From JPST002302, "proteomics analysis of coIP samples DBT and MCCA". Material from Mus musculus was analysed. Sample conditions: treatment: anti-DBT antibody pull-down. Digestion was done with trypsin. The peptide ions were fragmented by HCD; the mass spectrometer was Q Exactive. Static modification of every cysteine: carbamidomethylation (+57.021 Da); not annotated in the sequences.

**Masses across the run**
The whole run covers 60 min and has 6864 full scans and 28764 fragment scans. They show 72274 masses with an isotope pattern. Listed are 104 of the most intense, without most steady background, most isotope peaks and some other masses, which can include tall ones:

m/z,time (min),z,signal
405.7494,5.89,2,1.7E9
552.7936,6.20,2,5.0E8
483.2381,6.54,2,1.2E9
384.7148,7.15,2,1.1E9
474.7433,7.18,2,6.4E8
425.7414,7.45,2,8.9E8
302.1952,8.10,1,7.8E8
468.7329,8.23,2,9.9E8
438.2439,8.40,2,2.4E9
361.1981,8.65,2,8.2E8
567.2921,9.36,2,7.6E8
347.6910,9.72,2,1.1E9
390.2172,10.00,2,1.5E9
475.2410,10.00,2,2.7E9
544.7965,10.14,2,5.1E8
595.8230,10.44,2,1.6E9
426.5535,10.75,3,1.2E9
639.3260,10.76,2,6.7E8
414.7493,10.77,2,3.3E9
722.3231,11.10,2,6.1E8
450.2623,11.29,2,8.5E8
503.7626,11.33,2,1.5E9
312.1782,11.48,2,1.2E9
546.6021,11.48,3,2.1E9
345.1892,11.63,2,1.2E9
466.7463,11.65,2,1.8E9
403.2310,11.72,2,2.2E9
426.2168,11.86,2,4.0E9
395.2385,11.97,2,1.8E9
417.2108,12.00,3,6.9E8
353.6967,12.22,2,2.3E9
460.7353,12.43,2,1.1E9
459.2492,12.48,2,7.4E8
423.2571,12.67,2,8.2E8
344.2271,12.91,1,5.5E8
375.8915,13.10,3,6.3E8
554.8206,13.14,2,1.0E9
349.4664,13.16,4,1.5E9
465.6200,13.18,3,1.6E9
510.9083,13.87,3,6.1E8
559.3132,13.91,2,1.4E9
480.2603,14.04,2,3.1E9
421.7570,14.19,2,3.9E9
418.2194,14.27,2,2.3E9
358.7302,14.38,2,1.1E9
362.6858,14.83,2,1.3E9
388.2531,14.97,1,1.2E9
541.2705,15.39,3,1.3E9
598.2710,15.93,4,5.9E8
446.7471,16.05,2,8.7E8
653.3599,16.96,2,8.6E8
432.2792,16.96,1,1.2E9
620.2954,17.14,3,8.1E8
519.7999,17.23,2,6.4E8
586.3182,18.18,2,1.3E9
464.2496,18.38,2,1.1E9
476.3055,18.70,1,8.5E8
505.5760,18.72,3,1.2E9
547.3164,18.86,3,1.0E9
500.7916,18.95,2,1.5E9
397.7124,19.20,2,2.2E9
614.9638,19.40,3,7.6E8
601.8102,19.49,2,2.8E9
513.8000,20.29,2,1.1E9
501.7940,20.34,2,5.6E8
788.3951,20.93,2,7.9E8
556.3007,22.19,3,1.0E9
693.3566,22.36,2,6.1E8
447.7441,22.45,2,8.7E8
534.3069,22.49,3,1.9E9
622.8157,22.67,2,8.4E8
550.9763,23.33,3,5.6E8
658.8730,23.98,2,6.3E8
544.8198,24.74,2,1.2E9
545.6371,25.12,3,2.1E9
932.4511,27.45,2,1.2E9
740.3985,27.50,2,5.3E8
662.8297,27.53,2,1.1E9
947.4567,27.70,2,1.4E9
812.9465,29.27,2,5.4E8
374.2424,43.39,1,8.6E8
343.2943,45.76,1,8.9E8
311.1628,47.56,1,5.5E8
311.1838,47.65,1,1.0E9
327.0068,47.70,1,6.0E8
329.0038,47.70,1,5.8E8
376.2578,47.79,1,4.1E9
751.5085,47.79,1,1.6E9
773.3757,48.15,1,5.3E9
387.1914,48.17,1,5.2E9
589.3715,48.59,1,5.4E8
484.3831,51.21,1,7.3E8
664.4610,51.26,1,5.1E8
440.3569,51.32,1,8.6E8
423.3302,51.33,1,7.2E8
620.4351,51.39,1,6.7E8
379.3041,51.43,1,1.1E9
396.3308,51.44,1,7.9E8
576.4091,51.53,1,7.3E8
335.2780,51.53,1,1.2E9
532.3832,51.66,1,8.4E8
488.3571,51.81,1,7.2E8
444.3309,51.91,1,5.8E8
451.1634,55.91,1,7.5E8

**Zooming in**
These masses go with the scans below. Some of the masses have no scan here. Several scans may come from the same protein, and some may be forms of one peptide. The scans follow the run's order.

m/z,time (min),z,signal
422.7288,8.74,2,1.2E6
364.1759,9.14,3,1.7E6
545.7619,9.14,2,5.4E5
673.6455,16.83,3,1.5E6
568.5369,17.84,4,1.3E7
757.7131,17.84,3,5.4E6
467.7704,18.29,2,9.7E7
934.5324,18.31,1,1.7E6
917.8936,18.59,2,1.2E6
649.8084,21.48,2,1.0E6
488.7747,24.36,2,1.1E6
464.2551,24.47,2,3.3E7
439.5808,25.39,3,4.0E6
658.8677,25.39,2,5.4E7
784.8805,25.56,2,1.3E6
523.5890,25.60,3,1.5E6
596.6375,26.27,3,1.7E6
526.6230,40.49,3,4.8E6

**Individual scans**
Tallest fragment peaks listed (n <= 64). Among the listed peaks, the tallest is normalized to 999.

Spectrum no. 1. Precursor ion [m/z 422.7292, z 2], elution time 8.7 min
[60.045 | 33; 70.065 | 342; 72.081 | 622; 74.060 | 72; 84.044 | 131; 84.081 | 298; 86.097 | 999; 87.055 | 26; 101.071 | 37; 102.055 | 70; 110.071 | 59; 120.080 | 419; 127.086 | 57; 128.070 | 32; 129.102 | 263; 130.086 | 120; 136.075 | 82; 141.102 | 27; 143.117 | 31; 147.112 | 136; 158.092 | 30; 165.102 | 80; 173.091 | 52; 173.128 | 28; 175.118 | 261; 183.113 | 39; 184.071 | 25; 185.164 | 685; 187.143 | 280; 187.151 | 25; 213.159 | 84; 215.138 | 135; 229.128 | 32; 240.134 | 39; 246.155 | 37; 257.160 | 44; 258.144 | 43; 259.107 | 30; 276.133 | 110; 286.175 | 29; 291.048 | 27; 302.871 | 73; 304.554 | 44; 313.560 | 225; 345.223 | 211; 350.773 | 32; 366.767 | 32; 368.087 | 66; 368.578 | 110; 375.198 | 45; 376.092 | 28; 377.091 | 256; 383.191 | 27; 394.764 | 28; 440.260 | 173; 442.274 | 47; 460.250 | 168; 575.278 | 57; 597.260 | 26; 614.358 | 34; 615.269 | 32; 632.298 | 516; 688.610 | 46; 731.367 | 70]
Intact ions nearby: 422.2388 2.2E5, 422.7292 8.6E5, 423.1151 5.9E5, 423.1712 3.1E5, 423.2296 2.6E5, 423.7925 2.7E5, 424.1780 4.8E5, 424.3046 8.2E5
Peak annotations:
| m/z | ion |
|---|---|
| 72.081 | imm(V) |
| 86.097 | imm(L/I) |
| 158.092 | y1-17 |
| 175.118 | y1 |
| 185.164 | a2 |
| 213.159 | b2 |
| 229.128 | y2-17 |
| 246.155 | y2 |
| 345.223 | y3 |
| 460.250 | y4 |
| 575.278 | y5 |
| 615.269 | y6-17 |
| 632.298 | y6 |
| 731.367 | y7 |
Matches:
1. LVGN[Deamidated]DVAR | almost certain, 99%
Source protein: Lipoprotein lipase (Lpl, P11152)

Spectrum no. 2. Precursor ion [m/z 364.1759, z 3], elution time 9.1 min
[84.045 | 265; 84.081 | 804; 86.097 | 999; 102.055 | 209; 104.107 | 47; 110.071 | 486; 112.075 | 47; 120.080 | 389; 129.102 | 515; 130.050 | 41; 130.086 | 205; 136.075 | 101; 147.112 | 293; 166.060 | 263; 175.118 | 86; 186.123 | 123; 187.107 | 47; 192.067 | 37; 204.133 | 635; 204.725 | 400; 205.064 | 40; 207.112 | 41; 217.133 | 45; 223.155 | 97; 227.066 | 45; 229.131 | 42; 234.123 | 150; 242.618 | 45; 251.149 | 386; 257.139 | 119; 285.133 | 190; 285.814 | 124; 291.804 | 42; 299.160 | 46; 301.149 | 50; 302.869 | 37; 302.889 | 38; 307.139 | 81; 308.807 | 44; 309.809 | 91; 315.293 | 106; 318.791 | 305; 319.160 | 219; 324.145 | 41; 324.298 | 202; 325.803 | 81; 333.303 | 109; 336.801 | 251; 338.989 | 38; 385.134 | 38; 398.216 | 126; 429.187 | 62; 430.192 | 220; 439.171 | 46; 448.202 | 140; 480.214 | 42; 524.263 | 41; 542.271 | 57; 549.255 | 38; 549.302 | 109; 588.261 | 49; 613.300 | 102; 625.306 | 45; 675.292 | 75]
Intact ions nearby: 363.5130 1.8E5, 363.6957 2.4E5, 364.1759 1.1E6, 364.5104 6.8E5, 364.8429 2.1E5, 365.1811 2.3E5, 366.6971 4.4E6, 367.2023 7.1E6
Peak annotations:
| m/z | ion |
|---|---|
| 84.045 | imm(E-18) |
| 84.081 | imm(K-17) |
| 86.097 | imm(L/I) |
| 102.055 | imm(E) |
| 110.071 | imm(H) |
| 120.080 | imm(F) |
| 129.102 | y1-18 |
| 130.086 | y1-17 |
| 147.112 | y1 |
| 186.123 | y2-18 |
| 187.107 | y2-17 |
| 204.133 | y2 |
| 223.155 | a2 |
| 234.123 | b4-18(2+) |
| 251.149 | b2 |
| 257.139 | int(HF-28) |
| 285.133 | int(HF) |
| 301.149 | y3-18 |
| 319.160 | y3 |
| 398.216 | b3 |
| 429.187 | int(HFSG) |
| 430.192 | y4-18 |
| 448.202 | y4 |
| 480.214 | y9-18(2+) |
| 524.263 | b5-18 |
| 542.271 | b5 |
| 588.261 | y6-18 |
| 625.306 | b6-18 |
| 675.292 | y7-18 |
Matches:
1. IHFSGTEDGK | almost certain, 99%
Source protein: Lipoprotein lipase (Lpl, P11152)

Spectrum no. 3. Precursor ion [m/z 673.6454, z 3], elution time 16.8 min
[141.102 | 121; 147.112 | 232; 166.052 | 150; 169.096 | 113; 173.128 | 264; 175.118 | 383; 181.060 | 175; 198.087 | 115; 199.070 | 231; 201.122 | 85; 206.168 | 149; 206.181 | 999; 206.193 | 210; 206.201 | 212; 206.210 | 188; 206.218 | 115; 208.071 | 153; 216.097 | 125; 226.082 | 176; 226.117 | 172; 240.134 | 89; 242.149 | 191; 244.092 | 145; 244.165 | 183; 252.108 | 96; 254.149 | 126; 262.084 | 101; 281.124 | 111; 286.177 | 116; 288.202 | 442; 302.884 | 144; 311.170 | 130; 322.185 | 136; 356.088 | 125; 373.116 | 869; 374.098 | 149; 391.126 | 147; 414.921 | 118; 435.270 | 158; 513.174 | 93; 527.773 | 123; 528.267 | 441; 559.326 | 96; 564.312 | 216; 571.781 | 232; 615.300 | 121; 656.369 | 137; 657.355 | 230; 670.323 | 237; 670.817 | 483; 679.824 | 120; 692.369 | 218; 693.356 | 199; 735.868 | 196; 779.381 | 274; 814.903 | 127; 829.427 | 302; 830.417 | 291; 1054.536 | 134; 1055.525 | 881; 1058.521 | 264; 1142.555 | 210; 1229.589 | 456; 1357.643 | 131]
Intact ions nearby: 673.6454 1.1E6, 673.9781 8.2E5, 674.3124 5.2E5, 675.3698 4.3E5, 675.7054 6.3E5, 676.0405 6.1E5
Peak annotations:
| m/z | ion |
|---|---|
| 173.128 | int(SL-28) |
| 175.118 | y1 |
| 201.122 | int(SL) |
| 216.097 | a2 |
| 226.082 | b2-18 |
| 242.149 | int(LQ) |
| 244.092 | b2 |
| 262.084 | int(NM[Oxidation]) |
| 322.185 | y2 |
| 373.116 | b3-18 |
| 374.098 | b3-17 |
| 391.126 | b3 |
| 435.270 | y3 |
| 528.267 | y8(2+) |
| 564.312 | y4 |
| 571.781 | y9(2+) |
| 615.300 | y10(2+) |
| 670.323 | y11-18(2+) |
| 670.817 | y11-17(2+) |
| 692.369 | y5 |
| 735.868 | y12(2+) |
| 779.381 | y13(2+) |
| 814.903 | y14(2+) |
| 829.427 | y6 |
| 1055.525 | y8 |
| 1142.555 | y9 |
| 1229.589 | y10 |
| 1357.643 | y11 |
Matches:
1. ENM[Oxidation]ASLQSSPQ[Deamidated]HQELFR | about even, 50%
2. ENM[Oxidation]ASLQSSPQHQ[Deamidated]ELFR | about even, 45%
The site of the modification is ambiguous.
Source protein: Very long-chain specific acyl-CoA dehydrogenase, mitochondrial (Acadvl, P50544)

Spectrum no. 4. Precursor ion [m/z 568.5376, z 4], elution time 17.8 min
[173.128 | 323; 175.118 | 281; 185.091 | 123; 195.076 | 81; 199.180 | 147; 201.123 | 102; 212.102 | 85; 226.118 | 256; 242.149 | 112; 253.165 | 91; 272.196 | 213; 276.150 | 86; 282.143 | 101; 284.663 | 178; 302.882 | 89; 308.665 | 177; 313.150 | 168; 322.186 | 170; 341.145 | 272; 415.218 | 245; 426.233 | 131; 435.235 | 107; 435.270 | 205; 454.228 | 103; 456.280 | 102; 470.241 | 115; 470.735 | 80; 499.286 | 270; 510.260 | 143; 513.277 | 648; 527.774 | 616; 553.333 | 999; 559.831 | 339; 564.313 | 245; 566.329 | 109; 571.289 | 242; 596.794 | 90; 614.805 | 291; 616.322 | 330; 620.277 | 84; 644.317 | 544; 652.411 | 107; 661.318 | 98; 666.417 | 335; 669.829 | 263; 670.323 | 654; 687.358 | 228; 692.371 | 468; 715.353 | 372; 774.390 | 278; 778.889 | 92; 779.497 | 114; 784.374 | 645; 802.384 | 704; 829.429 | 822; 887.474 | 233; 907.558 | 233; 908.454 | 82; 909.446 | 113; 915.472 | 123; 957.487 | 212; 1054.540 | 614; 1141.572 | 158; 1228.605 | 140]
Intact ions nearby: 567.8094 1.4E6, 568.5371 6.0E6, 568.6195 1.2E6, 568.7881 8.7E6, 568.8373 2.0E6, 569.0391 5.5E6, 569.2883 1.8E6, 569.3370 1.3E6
Peak annotations:
| m/z | ion |
|---|---|
| 173.128 | int(SL-28) |
| 175.118 | y1 |
| 185.091 | int(SP) |
| 201.123 | int(SL) |
| 226.118 | int(PQ) |
| 242.149 | int(LQ) |
| 253.165 | b2-17 |
| 313.150 | int(SPQ) |
| 322.186 | y2 |
| 415.218 | y6(2+) |
| 435.270 | y3 |
| 470.241 | y7-18(2+) |
| 470.735 | y7-17(2+) |
| 513.277 | b4 |
| 527.774 | y8(2+) |
| 564.313 | y4 |
| 571.289 | y9(2+) |
| 614.805 | y10(2+) |
| 616.322 | a5 |
| 620.277 | int(PQHQE) |
| 644.317 | b5 |
| 669.829 | y11-18(2+) |
| 670.323 | y11-17(2+) |
| 687.358 | a6 |
| 692.371 | y5 |
| 715.353 | b6 |
| 774.390 | a7 |
| 778.889 | y13(2+) |
| 784.374 | b7-18 |
| 802.384 | b7 |
| 829.429 | y6 |
| 887.474 | a8 |
| 915.472 | b8 |
| 957.487 | y7 |
| 1054.540 | y8 |
| 1141.572 | y9 |
| 1228.605 | y10 |
Matches:
1. IRENMASLQSSPQHQELFR | almost certain, 99%
Source protein: Very long-chain specific acyl-CoA dehydrogenase, mitochondrial (Acadvl, P50544)

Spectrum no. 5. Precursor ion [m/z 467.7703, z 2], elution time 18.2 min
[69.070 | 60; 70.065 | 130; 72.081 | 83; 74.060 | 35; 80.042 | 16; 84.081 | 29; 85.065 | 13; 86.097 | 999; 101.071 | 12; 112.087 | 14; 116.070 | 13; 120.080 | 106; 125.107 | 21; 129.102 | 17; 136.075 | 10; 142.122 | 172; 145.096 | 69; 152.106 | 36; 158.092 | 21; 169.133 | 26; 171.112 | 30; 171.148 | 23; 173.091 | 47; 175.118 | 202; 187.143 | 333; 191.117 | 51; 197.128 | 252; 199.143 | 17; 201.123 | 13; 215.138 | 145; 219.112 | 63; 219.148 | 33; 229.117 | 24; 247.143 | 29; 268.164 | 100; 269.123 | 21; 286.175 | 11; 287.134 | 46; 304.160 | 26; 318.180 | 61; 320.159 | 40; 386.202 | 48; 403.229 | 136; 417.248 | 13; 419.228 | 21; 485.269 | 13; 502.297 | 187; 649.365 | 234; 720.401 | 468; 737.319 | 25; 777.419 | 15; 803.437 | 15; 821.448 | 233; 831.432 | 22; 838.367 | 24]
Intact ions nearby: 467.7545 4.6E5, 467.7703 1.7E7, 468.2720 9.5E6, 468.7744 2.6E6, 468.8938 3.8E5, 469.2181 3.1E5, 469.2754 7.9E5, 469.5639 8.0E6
Peak annotations:
| m/z | ion |
|---|---|
| 72.081 | imm(V) |
| 74.060 | imm(T) |
| 86.097 | imm(L/I) |
| 112.087 | imm(R-17) |
| 120.080 | imm(F) |
| 145.096 | int(TA-28) |
| 158.092 | y1-17 |
| 171.148 | int(VV-28) |
| 173.091 | int(TA) |
| 175.118 | y1 |
| 187.143 | a2 |
| 191.117 | int(AF-28) |
| 197.128 | b2-18 |
| 199.143 | int(VV) |
| 201.123 | int(VE-28) |
| 215.138 | b2 |
| 219.112 | int(AF) |
| 219.148 | int(FV-28) |
| 229.117 | int(VE) |
| 247.143 | int(FV) |
| 268.164 | b3-18 |
| 286.175 | b3 |
| 287.134 | y2-17 |
| 304.160 | y2 |
| 318.180 | int(AFV) |
| 320.159 | int(TAF) |
| 386.202 | y3-17 |
| 403.229 | y3 |
| 417.248 | int(AFVV) |
| 419.228 | int(TAFV) |
| 485.269 | y4-17 |
| 502.297 | y4 |
| 649.365 | y5 |
| 720.401 | y6 |
| 803.437 | y7-18 |
| 821.448 | y7 |
Matches:
1. ITAFVVER | almost certain, 99%
Source protein: Very long-chain specific acyl-CoA dehydrogenase, mitochondrial (Acadvl, P50544)

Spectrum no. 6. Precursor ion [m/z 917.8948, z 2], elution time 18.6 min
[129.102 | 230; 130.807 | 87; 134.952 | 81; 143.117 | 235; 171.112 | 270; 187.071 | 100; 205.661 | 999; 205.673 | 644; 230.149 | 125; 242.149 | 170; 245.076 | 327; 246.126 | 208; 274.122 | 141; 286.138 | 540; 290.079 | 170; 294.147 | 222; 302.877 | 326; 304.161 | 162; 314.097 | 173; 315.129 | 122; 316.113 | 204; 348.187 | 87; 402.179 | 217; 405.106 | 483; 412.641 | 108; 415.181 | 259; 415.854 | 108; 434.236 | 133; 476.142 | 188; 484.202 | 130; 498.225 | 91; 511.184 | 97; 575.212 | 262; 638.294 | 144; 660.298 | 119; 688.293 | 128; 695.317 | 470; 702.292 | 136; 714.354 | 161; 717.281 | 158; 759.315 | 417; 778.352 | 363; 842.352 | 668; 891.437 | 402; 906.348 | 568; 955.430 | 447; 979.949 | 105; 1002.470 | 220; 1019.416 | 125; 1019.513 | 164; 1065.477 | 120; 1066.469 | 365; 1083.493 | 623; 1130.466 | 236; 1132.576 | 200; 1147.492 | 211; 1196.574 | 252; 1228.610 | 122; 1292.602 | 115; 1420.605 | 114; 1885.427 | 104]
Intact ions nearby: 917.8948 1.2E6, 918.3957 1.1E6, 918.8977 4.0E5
Peak annotations:
| m/z | ion |
|---|---|
| 129.102 | y1-18 |
| 143.117 | a2 |
| 171.112 | b2 |
| 286.138 | b3 |
| 316.113 | int(ADE) |
| 402.179 | int(CIQ) |
| 405.106 | int(DEC) |
| 415.181 | b4 |
| 476.142 | int(ADEC) |
| 575.212 | b5 |
| 660.298 | a6 |
| 688.293 | b6 |
| 702.292 | y6 |
| 759.315 | y7 |
| 842.352 | y8-64 |
| 906.348 | y8 |
| 955.430 | y9-64 |
| 1083.493 | y10-64 |
| 1130.466 | y10-17 |
| 1147.492 | y10 |
| 1196.574 | y11-64 |
| 1420.605 | y12 |
Matches:
1. VADECIQIM[Oxidation]GGMGFM[Dioxidation]K | about even, 50%
2. VADECIQIM[Oxidation]GGM[Dioxidation]GFMK | about even, 40%
The site of the modification is ambiguous.
Source protein: Very long-chain specific acyl-CoA dehydrogenase, mitochondrial (Acadvl, P50544)

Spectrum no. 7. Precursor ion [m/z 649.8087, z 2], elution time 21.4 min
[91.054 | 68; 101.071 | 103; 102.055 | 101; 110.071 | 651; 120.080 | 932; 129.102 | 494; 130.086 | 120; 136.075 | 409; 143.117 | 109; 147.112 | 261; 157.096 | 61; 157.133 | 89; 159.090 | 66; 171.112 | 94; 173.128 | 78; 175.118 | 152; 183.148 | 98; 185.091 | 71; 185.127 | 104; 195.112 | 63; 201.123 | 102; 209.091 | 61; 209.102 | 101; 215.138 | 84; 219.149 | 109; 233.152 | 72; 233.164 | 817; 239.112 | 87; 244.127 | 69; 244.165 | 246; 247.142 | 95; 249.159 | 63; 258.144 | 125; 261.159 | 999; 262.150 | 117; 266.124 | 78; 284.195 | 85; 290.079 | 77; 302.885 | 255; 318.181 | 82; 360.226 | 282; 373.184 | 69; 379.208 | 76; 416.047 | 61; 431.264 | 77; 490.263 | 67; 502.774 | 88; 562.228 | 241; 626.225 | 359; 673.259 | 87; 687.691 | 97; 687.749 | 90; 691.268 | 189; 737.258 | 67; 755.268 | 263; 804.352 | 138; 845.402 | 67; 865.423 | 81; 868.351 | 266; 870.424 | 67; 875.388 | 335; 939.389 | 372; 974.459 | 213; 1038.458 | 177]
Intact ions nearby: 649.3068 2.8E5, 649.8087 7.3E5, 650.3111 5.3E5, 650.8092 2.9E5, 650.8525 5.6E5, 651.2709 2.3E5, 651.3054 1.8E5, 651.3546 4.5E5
Peak annotations:
| m/z | ion |
|---|---|
| 120.080 | imm(F) |
| 129.102 | y1-18 |
| 130.086 | y1-17 |
| 143.117 | int(VA-28) |
| 147.112 | y1 |
| 157.133 | int(AL-28) |
| 171.112 | int(VA) |
| 185.127 | int(AL) |
| 219.149 | int(FV-28) |
| 233.164 | a2 |
| 244.127 | y2-18 |
| 247.142 | int(FV) |
| 261.159 | b2 |
| 284.195 | int(VAL) |
| 318.181 | int(FVA) |
| 360.226 | b3 |
| 431.264 | b4 |
| 562.228 | y5-64 |
| 626.225 | y5 |
| 691.268 | y6-64 |
| 737.258 | y6-18 |
| 755.268 | y6 |
| 804.352 | y7-64 |
| 868.351 | y7 |
| 875.388 | y8-64 |
| 939.389 | y8 |
| 974.459 | y9-64 |
| 1038.458 | y9 |
Matches:
1. LFVALQ[Deamidated]GCM[Oxidation]DK | almost certain, 99%
Source protein: Very long-chain specific acyl-CoA dehydrogenase, mitochondrial (Acadvl, P50544)

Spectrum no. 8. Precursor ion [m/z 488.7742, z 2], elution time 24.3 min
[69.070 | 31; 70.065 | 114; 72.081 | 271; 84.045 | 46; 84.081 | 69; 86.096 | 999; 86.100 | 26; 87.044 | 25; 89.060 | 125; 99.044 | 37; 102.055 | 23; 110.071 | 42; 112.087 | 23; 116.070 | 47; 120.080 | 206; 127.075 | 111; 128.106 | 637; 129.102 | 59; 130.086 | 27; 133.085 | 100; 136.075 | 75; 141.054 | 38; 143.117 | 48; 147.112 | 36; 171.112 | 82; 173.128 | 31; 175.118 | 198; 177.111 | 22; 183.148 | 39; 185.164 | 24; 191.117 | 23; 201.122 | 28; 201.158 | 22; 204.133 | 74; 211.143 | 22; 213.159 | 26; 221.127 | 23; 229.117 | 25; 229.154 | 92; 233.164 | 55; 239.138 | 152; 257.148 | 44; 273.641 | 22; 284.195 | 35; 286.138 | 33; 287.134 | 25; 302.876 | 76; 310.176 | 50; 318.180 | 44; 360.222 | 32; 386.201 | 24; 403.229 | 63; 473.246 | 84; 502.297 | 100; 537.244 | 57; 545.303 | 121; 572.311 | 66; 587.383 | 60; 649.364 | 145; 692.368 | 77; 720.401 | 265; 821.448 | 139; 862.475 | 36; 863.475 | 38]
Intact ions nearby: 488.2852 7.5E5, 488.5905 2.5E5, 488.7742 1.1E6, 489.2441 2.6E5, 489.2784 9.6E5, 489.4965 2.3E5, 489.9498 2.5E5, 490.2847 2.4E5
Compared with scan 5, the neutral mass is about 42.01 Da heavier. Shared peaks include that scan's y1, y3, y4, y5, y6 and y7. Shifted by that mass: scan 5's b2 to 257.148.
Peak annotations:
| m/z | ion |
|---|---|
| 72.081 | imm(V) |
| 84.045 | imm(E-18) |
| 86.096 | imm(L/I) |
| 102.055 | imm(E) |
| 112.087 | imm(R-17) |
| 120.080 | imm(F) |
| 128.106 | a1 |
| 175.118 | y1 |
| 201.122 | int(VE-28) |
| 229.117 | int(VE) |
| 229.154 | a2 |
| 239.138 | b2-18 |
| 257.148 | b2 |
| 287.134 | y2-17 |
| 310.176 | b3-18 |
| 318.180 | int(AFV) |
| 386.201 | y3-17 |
| 403.229 | y3 |
| 502.297 | y4 |
| 649.364 | y5 |
| 720.401 | y6 |
| 821.448 | y7 |
Matches:
1. [Acetyl]-ITAFVVER | highly likely, 90%
Source protein: Very long-chain specific acyl-CoA dehydrogenase, mitochondrial (Acadvl, P50544)

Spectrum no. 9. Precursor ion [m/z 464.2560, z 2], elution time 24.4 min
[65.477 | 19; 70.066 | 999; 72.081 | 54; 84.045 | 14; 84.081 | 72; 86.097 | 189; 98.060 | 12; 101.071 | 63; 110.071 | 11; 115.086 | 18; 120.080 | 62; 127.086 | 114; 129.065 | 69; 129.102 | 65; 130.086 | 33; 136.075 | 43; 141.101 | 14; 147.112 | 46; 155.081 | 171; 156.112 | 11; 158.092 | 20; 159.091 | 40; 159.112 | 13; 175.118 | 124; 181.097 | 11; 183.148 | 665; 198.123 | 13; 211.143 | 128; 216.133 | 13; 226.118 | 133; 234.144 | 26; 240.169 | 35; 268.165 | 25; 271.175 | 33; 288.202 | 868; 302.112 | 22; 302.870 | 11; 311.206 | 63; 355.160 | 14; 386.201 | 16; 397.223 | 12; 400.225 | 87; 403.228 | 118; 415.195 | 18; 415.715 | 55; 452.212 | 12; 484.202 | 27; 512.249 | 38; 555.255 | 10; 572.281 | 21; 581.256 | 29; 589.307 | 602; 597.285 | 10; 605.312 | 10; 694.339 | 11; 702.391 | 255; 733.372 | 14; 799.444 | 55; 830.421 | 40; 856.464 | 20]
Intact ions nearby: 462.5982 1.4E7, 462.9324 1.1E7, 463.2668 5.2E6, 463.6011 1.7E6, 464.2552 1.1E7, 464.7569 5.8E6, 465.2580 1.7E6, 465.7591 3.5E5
Peak annotations:
| m/z | ion |
|---|---|
| 70.066 | imm(P) |
| 86.097 | imm(L/I) |
| 101.071 | a2 |
| 127.086 | int(GP-28) |
| 129.065 | b2 |
| 155.081 | int(GP) |
| 158.092 | y1-17 |
| 159.091 | imm(W) |
| 175.118 | y1 |
| 183.148 | int(PI-28) |
| 198.123 | a3 |
| 211.143 | int(PI) |
| 226.118 | b3 |
| 268.165 | int(GPI) |
| 271.175 | y2-17 |
| 288.202 | y2 |
| 302.112 | int(WD) |
| 386.201 | y3-17 |
| 397.223 | int(PIW) |
| 400.225 | y6(2+) |
| 403.228 | y3 |
| 415.195 | int(IWD) |
| 512.249 | int(PIWD) |
| 572.281 | y4-17 |
| 589.307 | y4 |
| 702.391 | y5 |
| 799.444 | y6 |
| 856.464 | y7 |
Matches:
1. AGPIWDLR | almost certain, 99%
Source protein: Heterogeneous nuclear ribonucleoprotein Q (Syncrip, Q7TMK9)

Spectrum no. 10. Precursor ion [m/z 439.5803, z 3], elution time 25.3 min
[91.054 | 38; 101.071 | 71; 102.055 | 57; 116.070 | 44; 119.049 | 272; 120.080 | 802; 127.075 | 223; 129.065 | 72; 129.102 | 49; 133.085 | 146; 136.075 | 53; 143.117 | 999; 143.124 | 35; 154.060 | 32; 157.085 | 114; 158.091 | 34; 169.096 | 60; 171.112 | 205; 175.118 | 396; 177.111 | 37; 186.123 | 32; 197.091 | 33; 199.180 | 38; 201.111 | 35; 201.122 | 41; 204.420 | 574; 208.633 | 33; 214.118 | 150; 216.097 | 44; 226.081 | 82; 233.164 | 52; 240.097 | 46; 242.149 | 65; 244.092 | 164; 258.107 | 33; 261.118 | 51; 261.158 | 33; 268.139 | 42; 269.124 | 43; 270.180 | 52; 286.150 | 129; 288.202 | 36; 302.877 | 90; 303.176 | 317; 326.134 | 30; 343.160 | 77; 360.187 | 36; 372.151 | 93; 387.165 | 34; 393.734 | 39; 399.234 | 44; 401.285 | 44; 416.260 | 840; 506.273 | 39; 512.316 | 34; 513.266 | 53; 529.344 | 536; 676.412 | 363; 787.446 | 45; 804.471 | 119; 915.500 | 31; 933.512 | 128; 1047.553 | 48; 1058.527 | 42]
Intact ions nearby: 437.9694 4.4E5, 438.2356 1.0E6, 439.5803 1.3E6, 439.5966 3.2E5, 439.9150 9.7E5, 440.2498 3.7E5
Peak annotations:
| m/z | ion |
|---|---|
| 101.071 | imm(Q) |
| 102.055 | imm(E) |
| 120.080 | imm(F) |
| 143.117 | a2 |
| 158.091 | y1-17 |
| 171.112 | b2 |
| 175.118 | y1 |
| 186.123 | int(VN-28) |
| 208.633 | y3(2+) |
| 214.118 | int(VN) |
| 216.097 | int(NE-28) |
| 226.081 | int(NE-18) |
| 233.164 | int(FL-28) |
| 240.097 | int(EQ-18) |
| 242.149 | int(LQ) |
| 244.092 | int(NE) |
| 258.107 | int(EQ) |
| 261.158 | int(FL) |
| 270.180 | b3 |
| 286.150 | y2-17 |
| 303.176 | y2 |
| 343.160 | int(VNE) |
| 372.151 | int(NEQ) |
| 399.234 | y3-17 |
| 416.260 | y3 |
| 512.316 | y4-17 |
| 513.266 | b5 |
| 529.344 | y4 |
| 676.412 | y5 |
| 787.446 | y6-17 |
| 804.471 | y6 |
| 915.500 | y7-18 |
| 933.512 | y7 |
| 1047.553 | y8 |
Matches:
1. GIVNEQFLLQR | almost certain, 99%
Source protein: Very long-chain specific acyl-CoA dehydrogenase, mitochondrial (Acadvl, P50544)

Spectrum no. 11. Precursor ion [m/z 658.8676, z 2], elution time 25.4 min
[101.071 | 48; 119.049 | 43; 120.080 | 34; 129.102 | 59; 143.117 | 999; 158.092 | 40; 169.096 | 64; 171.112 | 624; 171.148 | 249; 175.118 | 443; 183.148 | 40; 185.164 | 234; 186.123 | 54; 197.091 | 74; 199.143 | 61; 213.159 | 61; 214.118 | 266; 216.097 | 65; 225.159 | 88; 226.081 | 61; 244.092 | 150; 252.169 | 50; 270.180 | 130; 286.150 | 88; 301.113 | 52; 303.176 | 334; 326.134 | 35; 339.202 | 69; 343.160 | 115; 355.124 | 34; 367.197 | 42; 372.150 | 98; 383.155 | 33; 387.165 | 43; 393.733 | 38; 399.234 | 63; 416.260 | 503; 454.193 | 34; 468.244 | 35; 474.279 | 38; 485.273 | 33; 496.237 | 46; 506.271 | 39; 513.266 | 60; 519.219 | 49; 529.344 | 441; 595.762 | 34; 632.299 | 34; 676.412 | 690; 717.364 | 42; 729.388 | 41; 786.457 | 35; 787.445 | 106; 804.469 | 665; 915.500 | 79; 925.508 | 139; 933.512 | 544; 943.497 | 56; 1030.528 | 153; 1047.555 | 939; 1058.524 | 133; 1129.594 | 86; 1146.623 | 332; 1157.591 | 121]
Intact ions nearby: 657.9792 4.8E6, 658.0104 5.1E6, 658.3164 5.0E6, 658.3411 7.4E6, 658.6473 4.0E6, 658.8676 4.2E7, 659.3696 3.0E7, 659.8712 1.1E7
Same neutral mass as scan 10, in a different charge state and at about the same time. Shared peaks include scan 10's y1, y2, y3, y4, y5, y6, y7 and y8.
Peak annotations:
| m/z | ion |
|---|---|
| 101.071 | imm(Q) |
| 120.080 | imm(F) |
| 143.117 | a2 |
| 158.092 | y1-17 |
| 171.112 | b2 |
| 175.118 | y1 |
| 185.164 | int(IV-28) |
| 186.123 | int(VN-28) |
| 213.159 | int(IV) |
| 214.118 | int(VN) |
| 216.097 | int(NE-28) |
| 226.081 | int(NE-18) |
| 244.092 | int(NE) |
| 252.169 | b3-18 |
| 270.180 | b3 |
| 286.150 | y2-17 |
| 303.176 | y2 |
| 343.160 | int(VNE) |
| 367.197 | b4-17 |
| 372.150 | int(NEQ) |
| 399.234 | y3-17 |
| 416.260 | y3 |
| 485.273 | a5 |
| 496.237 | b5-17 |
| 513.266 | b5 |
| 519.219 | int(NEQF) |
| 529.344 | y4 |
| 676.412 | y5 |
| 787.445 | y6-17 |
| 804.469 | y6 |
| 915.500 | y7-18 |
| 933.512 | y7 |
| 1030.528 | y8-17 |
| 1047.555 | y8 |
| 1129.594 | y9-17 |
| 1146.623 | y9 |
Matches:
1. GIVNEQFLLQR | almost certain, 99%
Source protein: Very long-chain specific acyl-CoA dehydrogenase, mitochondrial (Acadvl, P50544)

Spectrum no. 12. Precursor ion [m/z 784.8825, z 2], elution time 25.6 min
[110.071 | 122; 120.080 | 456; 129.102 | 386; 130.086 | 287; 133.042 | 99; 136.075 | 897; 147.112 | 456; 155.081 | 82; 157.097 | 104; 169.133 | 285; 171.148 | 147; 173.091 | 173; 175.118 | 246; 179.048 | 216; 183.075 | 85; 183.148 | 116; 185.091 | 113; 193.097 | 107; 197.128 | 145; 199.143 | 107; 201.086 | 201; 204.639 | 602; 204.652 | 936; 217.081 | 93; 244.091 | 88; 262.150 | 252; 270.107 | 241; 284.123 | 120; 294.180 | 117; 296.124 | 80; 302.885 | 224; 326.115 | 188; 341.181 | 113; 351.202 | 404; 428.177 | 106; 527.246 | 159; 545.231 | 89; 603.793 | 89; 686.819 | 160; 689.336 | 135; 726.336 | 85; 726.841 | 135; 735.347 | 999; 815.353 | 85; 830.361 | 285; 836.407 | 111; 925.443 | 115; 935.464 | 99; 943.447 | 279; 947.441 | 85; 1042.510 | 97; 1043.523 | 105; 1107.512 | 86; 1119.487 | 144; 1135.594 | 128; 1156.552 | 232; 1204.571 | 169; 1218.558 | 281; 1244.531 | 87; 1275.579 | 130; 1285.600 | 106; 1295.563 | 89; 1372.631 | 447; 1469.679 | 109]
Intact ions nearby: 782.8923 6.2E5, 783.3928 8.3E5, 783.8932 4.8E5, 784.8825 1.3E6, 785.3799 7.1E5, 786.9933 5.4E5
Peak annotations:
| m/z | ion |
|---|---|
| 120.080 | imm(F) |
| 129.102 | y1-18 |
| 130.086 | y1-17 |
| 147.112 | y1 |
| 157.097 | int(VG) |
| 169.133 | a2 |
| 185.091 | int(PS) |
| 197.128 | b2 |
| 217.081 | int(SE) |
| 244.091 | int(EN) |
| 294.180 | y2 |
| 351.202 | y3 |
| 428.177 | int(PSEN) |
| 527.246 | b5 |
| 545.231 | y5 |
| 686.819 | y13(2+) |
| 726.336 | y14-18(2+) |
| 726.841 | y14-18(2+) isotope |
| 735.347 | y14(2+) |
| 830.361 | y8 |
| 925.443 | y9-18 |
| 943.447 | y9 |
| 1042.510 | y10 |
| 1043.523 | y10 isotope |
| 1156.552 | y11 |
| 1218.558 | b12 |
| 1275.579 | b13 |
| 1285.600 | y12 |
| 1372.631 | y13 |
| 1469.679 | y14 |
Matches:
1. VPSENVLGEVGDGFK plus a sodium ion in place of a proton (+21.982 Da), site not determined | highly likely, 90%
Source protein: Very long-chain specific acyl-CoA dehydrogenase, mitochondrial (Acadvl, P50544)

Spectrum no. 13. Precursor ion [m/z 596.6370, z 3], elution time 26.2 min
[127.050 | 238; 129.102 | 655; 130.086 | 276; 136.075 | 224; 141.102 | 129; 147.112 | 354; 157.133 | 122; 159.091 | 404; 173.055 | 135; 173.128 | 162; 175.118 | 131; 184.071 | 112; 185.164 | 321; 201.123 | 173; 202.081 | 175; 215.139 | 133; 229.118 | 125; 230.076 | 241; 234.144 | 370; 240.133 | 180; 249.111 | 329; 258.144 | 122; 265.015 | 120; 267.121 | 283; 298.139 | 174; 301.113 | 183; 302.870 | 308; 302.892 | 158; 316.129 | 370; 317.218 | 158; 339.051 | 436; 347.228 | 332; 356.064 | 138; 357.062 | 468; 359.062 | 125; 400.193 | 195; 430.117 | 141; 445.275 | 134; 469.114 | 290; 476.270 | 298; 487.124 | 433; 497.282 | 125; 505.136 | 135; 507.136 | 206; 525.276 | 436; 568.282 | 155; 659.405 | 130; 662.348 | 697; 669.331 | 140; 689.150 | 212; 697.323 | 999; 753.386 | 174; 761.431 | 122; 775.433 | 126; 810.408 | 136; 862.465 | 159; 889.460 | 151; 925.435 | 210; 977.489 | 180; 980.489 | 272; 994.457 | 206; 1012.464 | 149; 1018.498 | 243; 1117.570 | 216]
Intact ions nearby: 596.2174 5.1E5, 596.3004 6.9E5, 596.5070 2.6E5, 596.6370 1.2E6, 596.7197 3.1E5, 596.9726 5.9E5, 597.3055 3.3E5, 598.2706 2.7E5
Peak annotations:
| m/z | ion |
|---|---|
| 129.102 | y1-18 |
| 130.086 | y1-17 |
| 147.112 | y1 |
| 202.081 | a2 |
| 230.076 | b2 |
| 301.113 | b3 |
| 317.218 | y3 |
| 445.275 | y4 |
| 659.405 | y6 |
| 889.460 | y8 |
| 1018.498 | y9 |
| 1117.570 | y10 |
Matches:
1. NDALEKVEDDTLQGLK | almost certain, 99%
Source protein: Very long-chain specific acyl-CoA dehydrogenase, mitochondrial (Acadvl, P50544)
Likely interfering peptide: GDARPAEIDSLWEISK/3 at m/z 596.30, with b2 173.055, y2 234.144, y3 347.228, b4 400.193, y4 476.270, b6 568.282, y5 662.348, b7 697.323, y6 775.433, b8 810.408, y7 862.465, b9 925.435, y8 977.489, b10 1012.464

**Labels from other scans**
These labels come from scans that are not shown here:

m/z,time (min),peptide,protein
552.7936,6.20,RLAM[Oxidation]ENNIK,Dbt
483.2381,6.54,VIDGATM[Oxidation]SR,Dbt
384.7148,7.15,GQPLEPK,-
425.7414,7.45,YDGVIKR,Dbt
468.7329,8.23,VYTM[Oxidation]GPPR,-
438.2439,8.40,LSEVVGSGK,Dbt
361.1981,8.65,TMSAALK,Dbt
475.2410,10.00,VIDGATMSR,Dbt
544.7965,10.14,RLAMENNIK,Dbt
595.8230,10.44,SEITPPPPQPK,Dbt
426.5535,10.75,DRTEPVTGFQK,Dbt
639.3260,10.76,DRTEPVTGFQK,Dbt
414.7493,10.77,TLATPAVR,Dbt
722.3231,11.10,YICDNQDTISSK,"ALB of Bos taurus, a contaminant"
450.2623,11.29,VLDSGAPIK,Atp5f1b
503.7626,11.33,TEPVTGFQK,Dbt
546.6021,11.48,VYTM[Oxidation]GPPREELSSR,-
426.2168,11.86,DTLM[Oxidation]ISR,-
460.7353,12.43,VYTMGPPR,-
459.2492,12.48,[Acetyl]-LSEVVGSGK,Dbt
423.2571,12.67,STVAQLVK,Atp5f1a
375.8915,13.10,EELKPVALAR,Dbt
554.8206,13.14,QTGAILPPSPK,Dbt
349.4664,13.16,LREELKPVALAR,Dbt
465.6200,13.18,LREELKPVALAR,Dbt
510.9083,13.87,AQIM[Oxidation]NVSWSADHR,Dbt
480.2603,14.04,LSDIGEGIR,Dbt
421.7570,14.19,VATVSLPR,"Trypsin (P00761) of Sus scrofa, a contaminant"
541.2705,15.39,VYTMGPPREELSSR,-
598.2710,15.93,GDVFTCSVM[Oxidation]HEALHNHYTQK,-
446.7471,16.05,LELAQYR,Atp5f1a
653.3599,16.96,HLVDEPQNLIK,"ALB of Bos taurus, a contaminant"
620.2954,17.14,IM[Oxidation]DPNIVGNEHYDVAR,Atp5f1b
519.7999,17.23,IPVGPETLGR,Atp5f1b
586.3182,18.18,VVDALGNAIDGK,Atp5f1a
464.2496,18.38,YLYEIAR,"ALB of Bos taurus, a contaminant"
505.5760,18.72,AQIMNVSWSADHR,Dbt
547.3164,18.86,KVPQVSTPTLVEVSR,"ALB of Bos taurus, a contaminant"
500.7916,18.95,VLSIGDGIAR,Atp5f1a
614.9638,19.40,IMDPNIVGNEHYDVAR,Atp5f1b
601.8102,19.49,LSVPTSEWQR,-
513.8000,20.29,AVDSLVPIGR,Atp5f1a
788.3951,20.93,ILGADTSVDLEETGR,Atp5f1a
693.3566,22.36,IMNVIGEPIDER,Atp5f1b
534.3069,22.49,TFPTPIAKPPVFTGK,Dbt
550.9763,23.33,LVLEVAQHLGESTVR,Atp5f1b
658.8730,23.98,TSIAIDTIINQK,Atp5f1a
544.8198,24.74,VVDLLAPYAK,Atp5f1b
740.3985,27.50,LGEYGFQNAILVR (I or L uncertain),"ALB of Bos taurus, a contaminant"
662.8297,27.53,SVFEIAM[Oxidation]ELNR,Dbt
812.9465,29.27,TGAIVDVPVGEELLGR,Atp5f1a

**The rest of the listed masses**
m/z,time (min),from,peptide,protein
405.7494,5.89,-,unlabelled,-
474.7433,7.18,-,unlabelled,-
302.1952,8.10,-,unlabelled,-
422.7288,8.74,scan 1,LVGN[Deamidated]DVAR,Lpl
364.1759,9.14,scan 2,IHFSGTEDGK,Lpl
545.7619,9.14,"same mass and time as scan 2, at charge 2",IHFSGTEDGK,Lpl
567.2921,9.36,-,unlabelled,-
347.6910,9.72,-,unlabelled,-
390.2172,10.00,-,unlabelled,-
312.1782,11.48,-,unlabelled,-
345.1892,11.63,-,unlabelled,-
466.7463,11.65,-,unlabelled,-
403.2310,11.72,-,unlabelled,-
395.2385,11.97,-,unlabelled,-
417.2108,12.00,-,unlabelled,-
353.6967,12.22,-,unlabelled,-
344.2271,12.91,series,"likely an ethoxylated polymer, one of a series 44.026 Da apart in neutral mass",-
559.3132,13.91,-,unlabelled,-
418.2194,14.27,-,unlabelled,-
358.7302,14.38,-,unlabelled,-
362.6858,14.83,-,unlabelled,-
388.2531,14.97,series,"likely an ethoxylated polymer, one of a series 44.026 Da apart in neutral mass",-
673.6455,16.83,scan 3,ENM[Oxidation]ASLQSSPQ[Deamidated]HQELFR (site uncertain),Acadvl
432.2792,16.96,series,"likely an ethoxylated polymer, one of a series 44.026 Da apart in neutral mass",-
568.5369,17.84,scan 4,IRENMASLQSSPQHQELFR,Acadvl
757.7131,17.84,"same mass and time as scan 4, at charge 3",IRENMASLQSSPQHQELFR,Acadvl
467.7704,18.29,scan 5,ITAFVVER,Acadvl
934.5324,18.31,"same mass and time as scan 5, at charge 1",ITAFVVER,Acadvl
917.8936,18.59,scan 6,VADECIQIM[Oxidation]GGMGFM[Dioxidation]K (site uncertain),Acadvl
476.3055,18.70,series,"likely an ethoxylated polymer, one of a series 44.026 Da apart in neutral mass",-
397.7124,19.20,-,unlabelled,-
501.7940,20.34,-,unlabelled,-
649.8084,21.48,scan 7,LFVALQ[Deamidated]GCM[Oxidation]DK,Acadvl
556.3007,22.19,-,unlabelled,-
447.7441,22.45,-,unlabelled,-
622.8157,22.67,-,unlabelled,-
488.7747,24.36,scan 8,[Acetyl]-ITAFVVER,Acadvl
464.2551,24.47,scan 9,AGPIWDLR,Syncrip
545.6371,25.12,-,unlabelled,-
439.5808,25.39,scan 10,GIVNEQFLLQR,Acadvl
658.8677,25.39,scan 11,GIVNEQFLLQR,Acadvl
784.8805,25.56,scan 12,VPSENVLGEVGDGFK with a sodium ion in place of a proton (+21.982 Da) (unlocalised),Acadvl
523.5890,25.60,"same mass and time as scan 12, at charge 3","VPSENVLGEVGDGFK and a sodium ion in place of a proton (+21.982 Da), position not fixed by the fragments",Acadvl
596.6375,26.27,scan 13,NDALEKVEDDTLQGLK,Acadvl
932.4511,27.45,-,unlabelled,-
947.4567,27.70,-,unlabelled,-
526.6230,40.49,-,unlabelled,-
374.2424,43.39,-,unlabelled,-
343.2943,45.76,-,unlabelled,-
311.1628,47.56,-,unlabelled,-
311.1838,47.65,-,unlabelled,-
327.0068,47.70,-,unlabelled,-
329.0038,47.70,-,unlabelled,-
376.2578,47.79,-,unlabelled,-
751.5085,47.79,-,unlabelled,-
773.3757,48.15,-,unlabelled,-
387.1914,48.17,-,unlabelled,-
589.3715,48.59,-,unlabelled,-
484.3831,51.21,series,"likely an ethoxylated polymer, one of a series 44.026 Da apart in neutral mass",-
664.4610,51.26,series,"likely an ethoxylated polymer, one of a series 44.026 Da apart in neutral mass",-
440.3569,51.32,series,"likely an ethoxylated polymer, one of a series 44.026 Da apart in neutral mass",-
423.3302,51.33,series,"likely an ethoxylated polymer, one of a series 44.026 Da apart in neutral mass",-
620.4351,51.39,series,"likely an ethoxylated polymer, one of a series 44.026 Da apart in neutral mass",-
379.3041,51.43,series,"likely an ethoxylated polymer, one of a series 44.026 Da apart in neutral mass",-
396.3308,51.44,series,"likely an ethoxylated polymer, one of a series 44.026 Da apart in neutral mass",-
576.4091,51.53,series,"likely an ethoxylated polymer, one of a series 44.026 Da apart in neutral mass",-
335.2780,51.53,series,"likely an ethoxylated polymer, one of a series 44.026 Da apart in neutral mass",-
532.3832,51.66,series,"likely an ethoxylated polymer, one of a series 44.026 Da apart in neutral mass",-
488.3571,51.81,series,"likely an ethoxylated polymer, one of a series 44.026 Da apart in neutral mass",-
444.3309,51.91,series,"likely an ethoxylated polymer, one of a series 44.026 Da apart in neutral mass",-
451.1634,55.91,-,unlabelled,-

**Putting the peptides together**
- Scans 1 and 2: 2 peptides of Lipoprotein lipase (Lpl, P11152). These scans cover residues 130-137 and 347-356 of its 474 residues.
- Scans 3, 4, 5, 6, 7, 8, 10, 11, 12 and 13: 8 peptides of Very long-chain specific acyl-CoA dehydrogenase, mitochondrial (Acadvl, P50544). These scans cover residues 123-138, 280-287, 318-332, 430-445, 471-481, 558-568 and 615-633 of its 656 residues.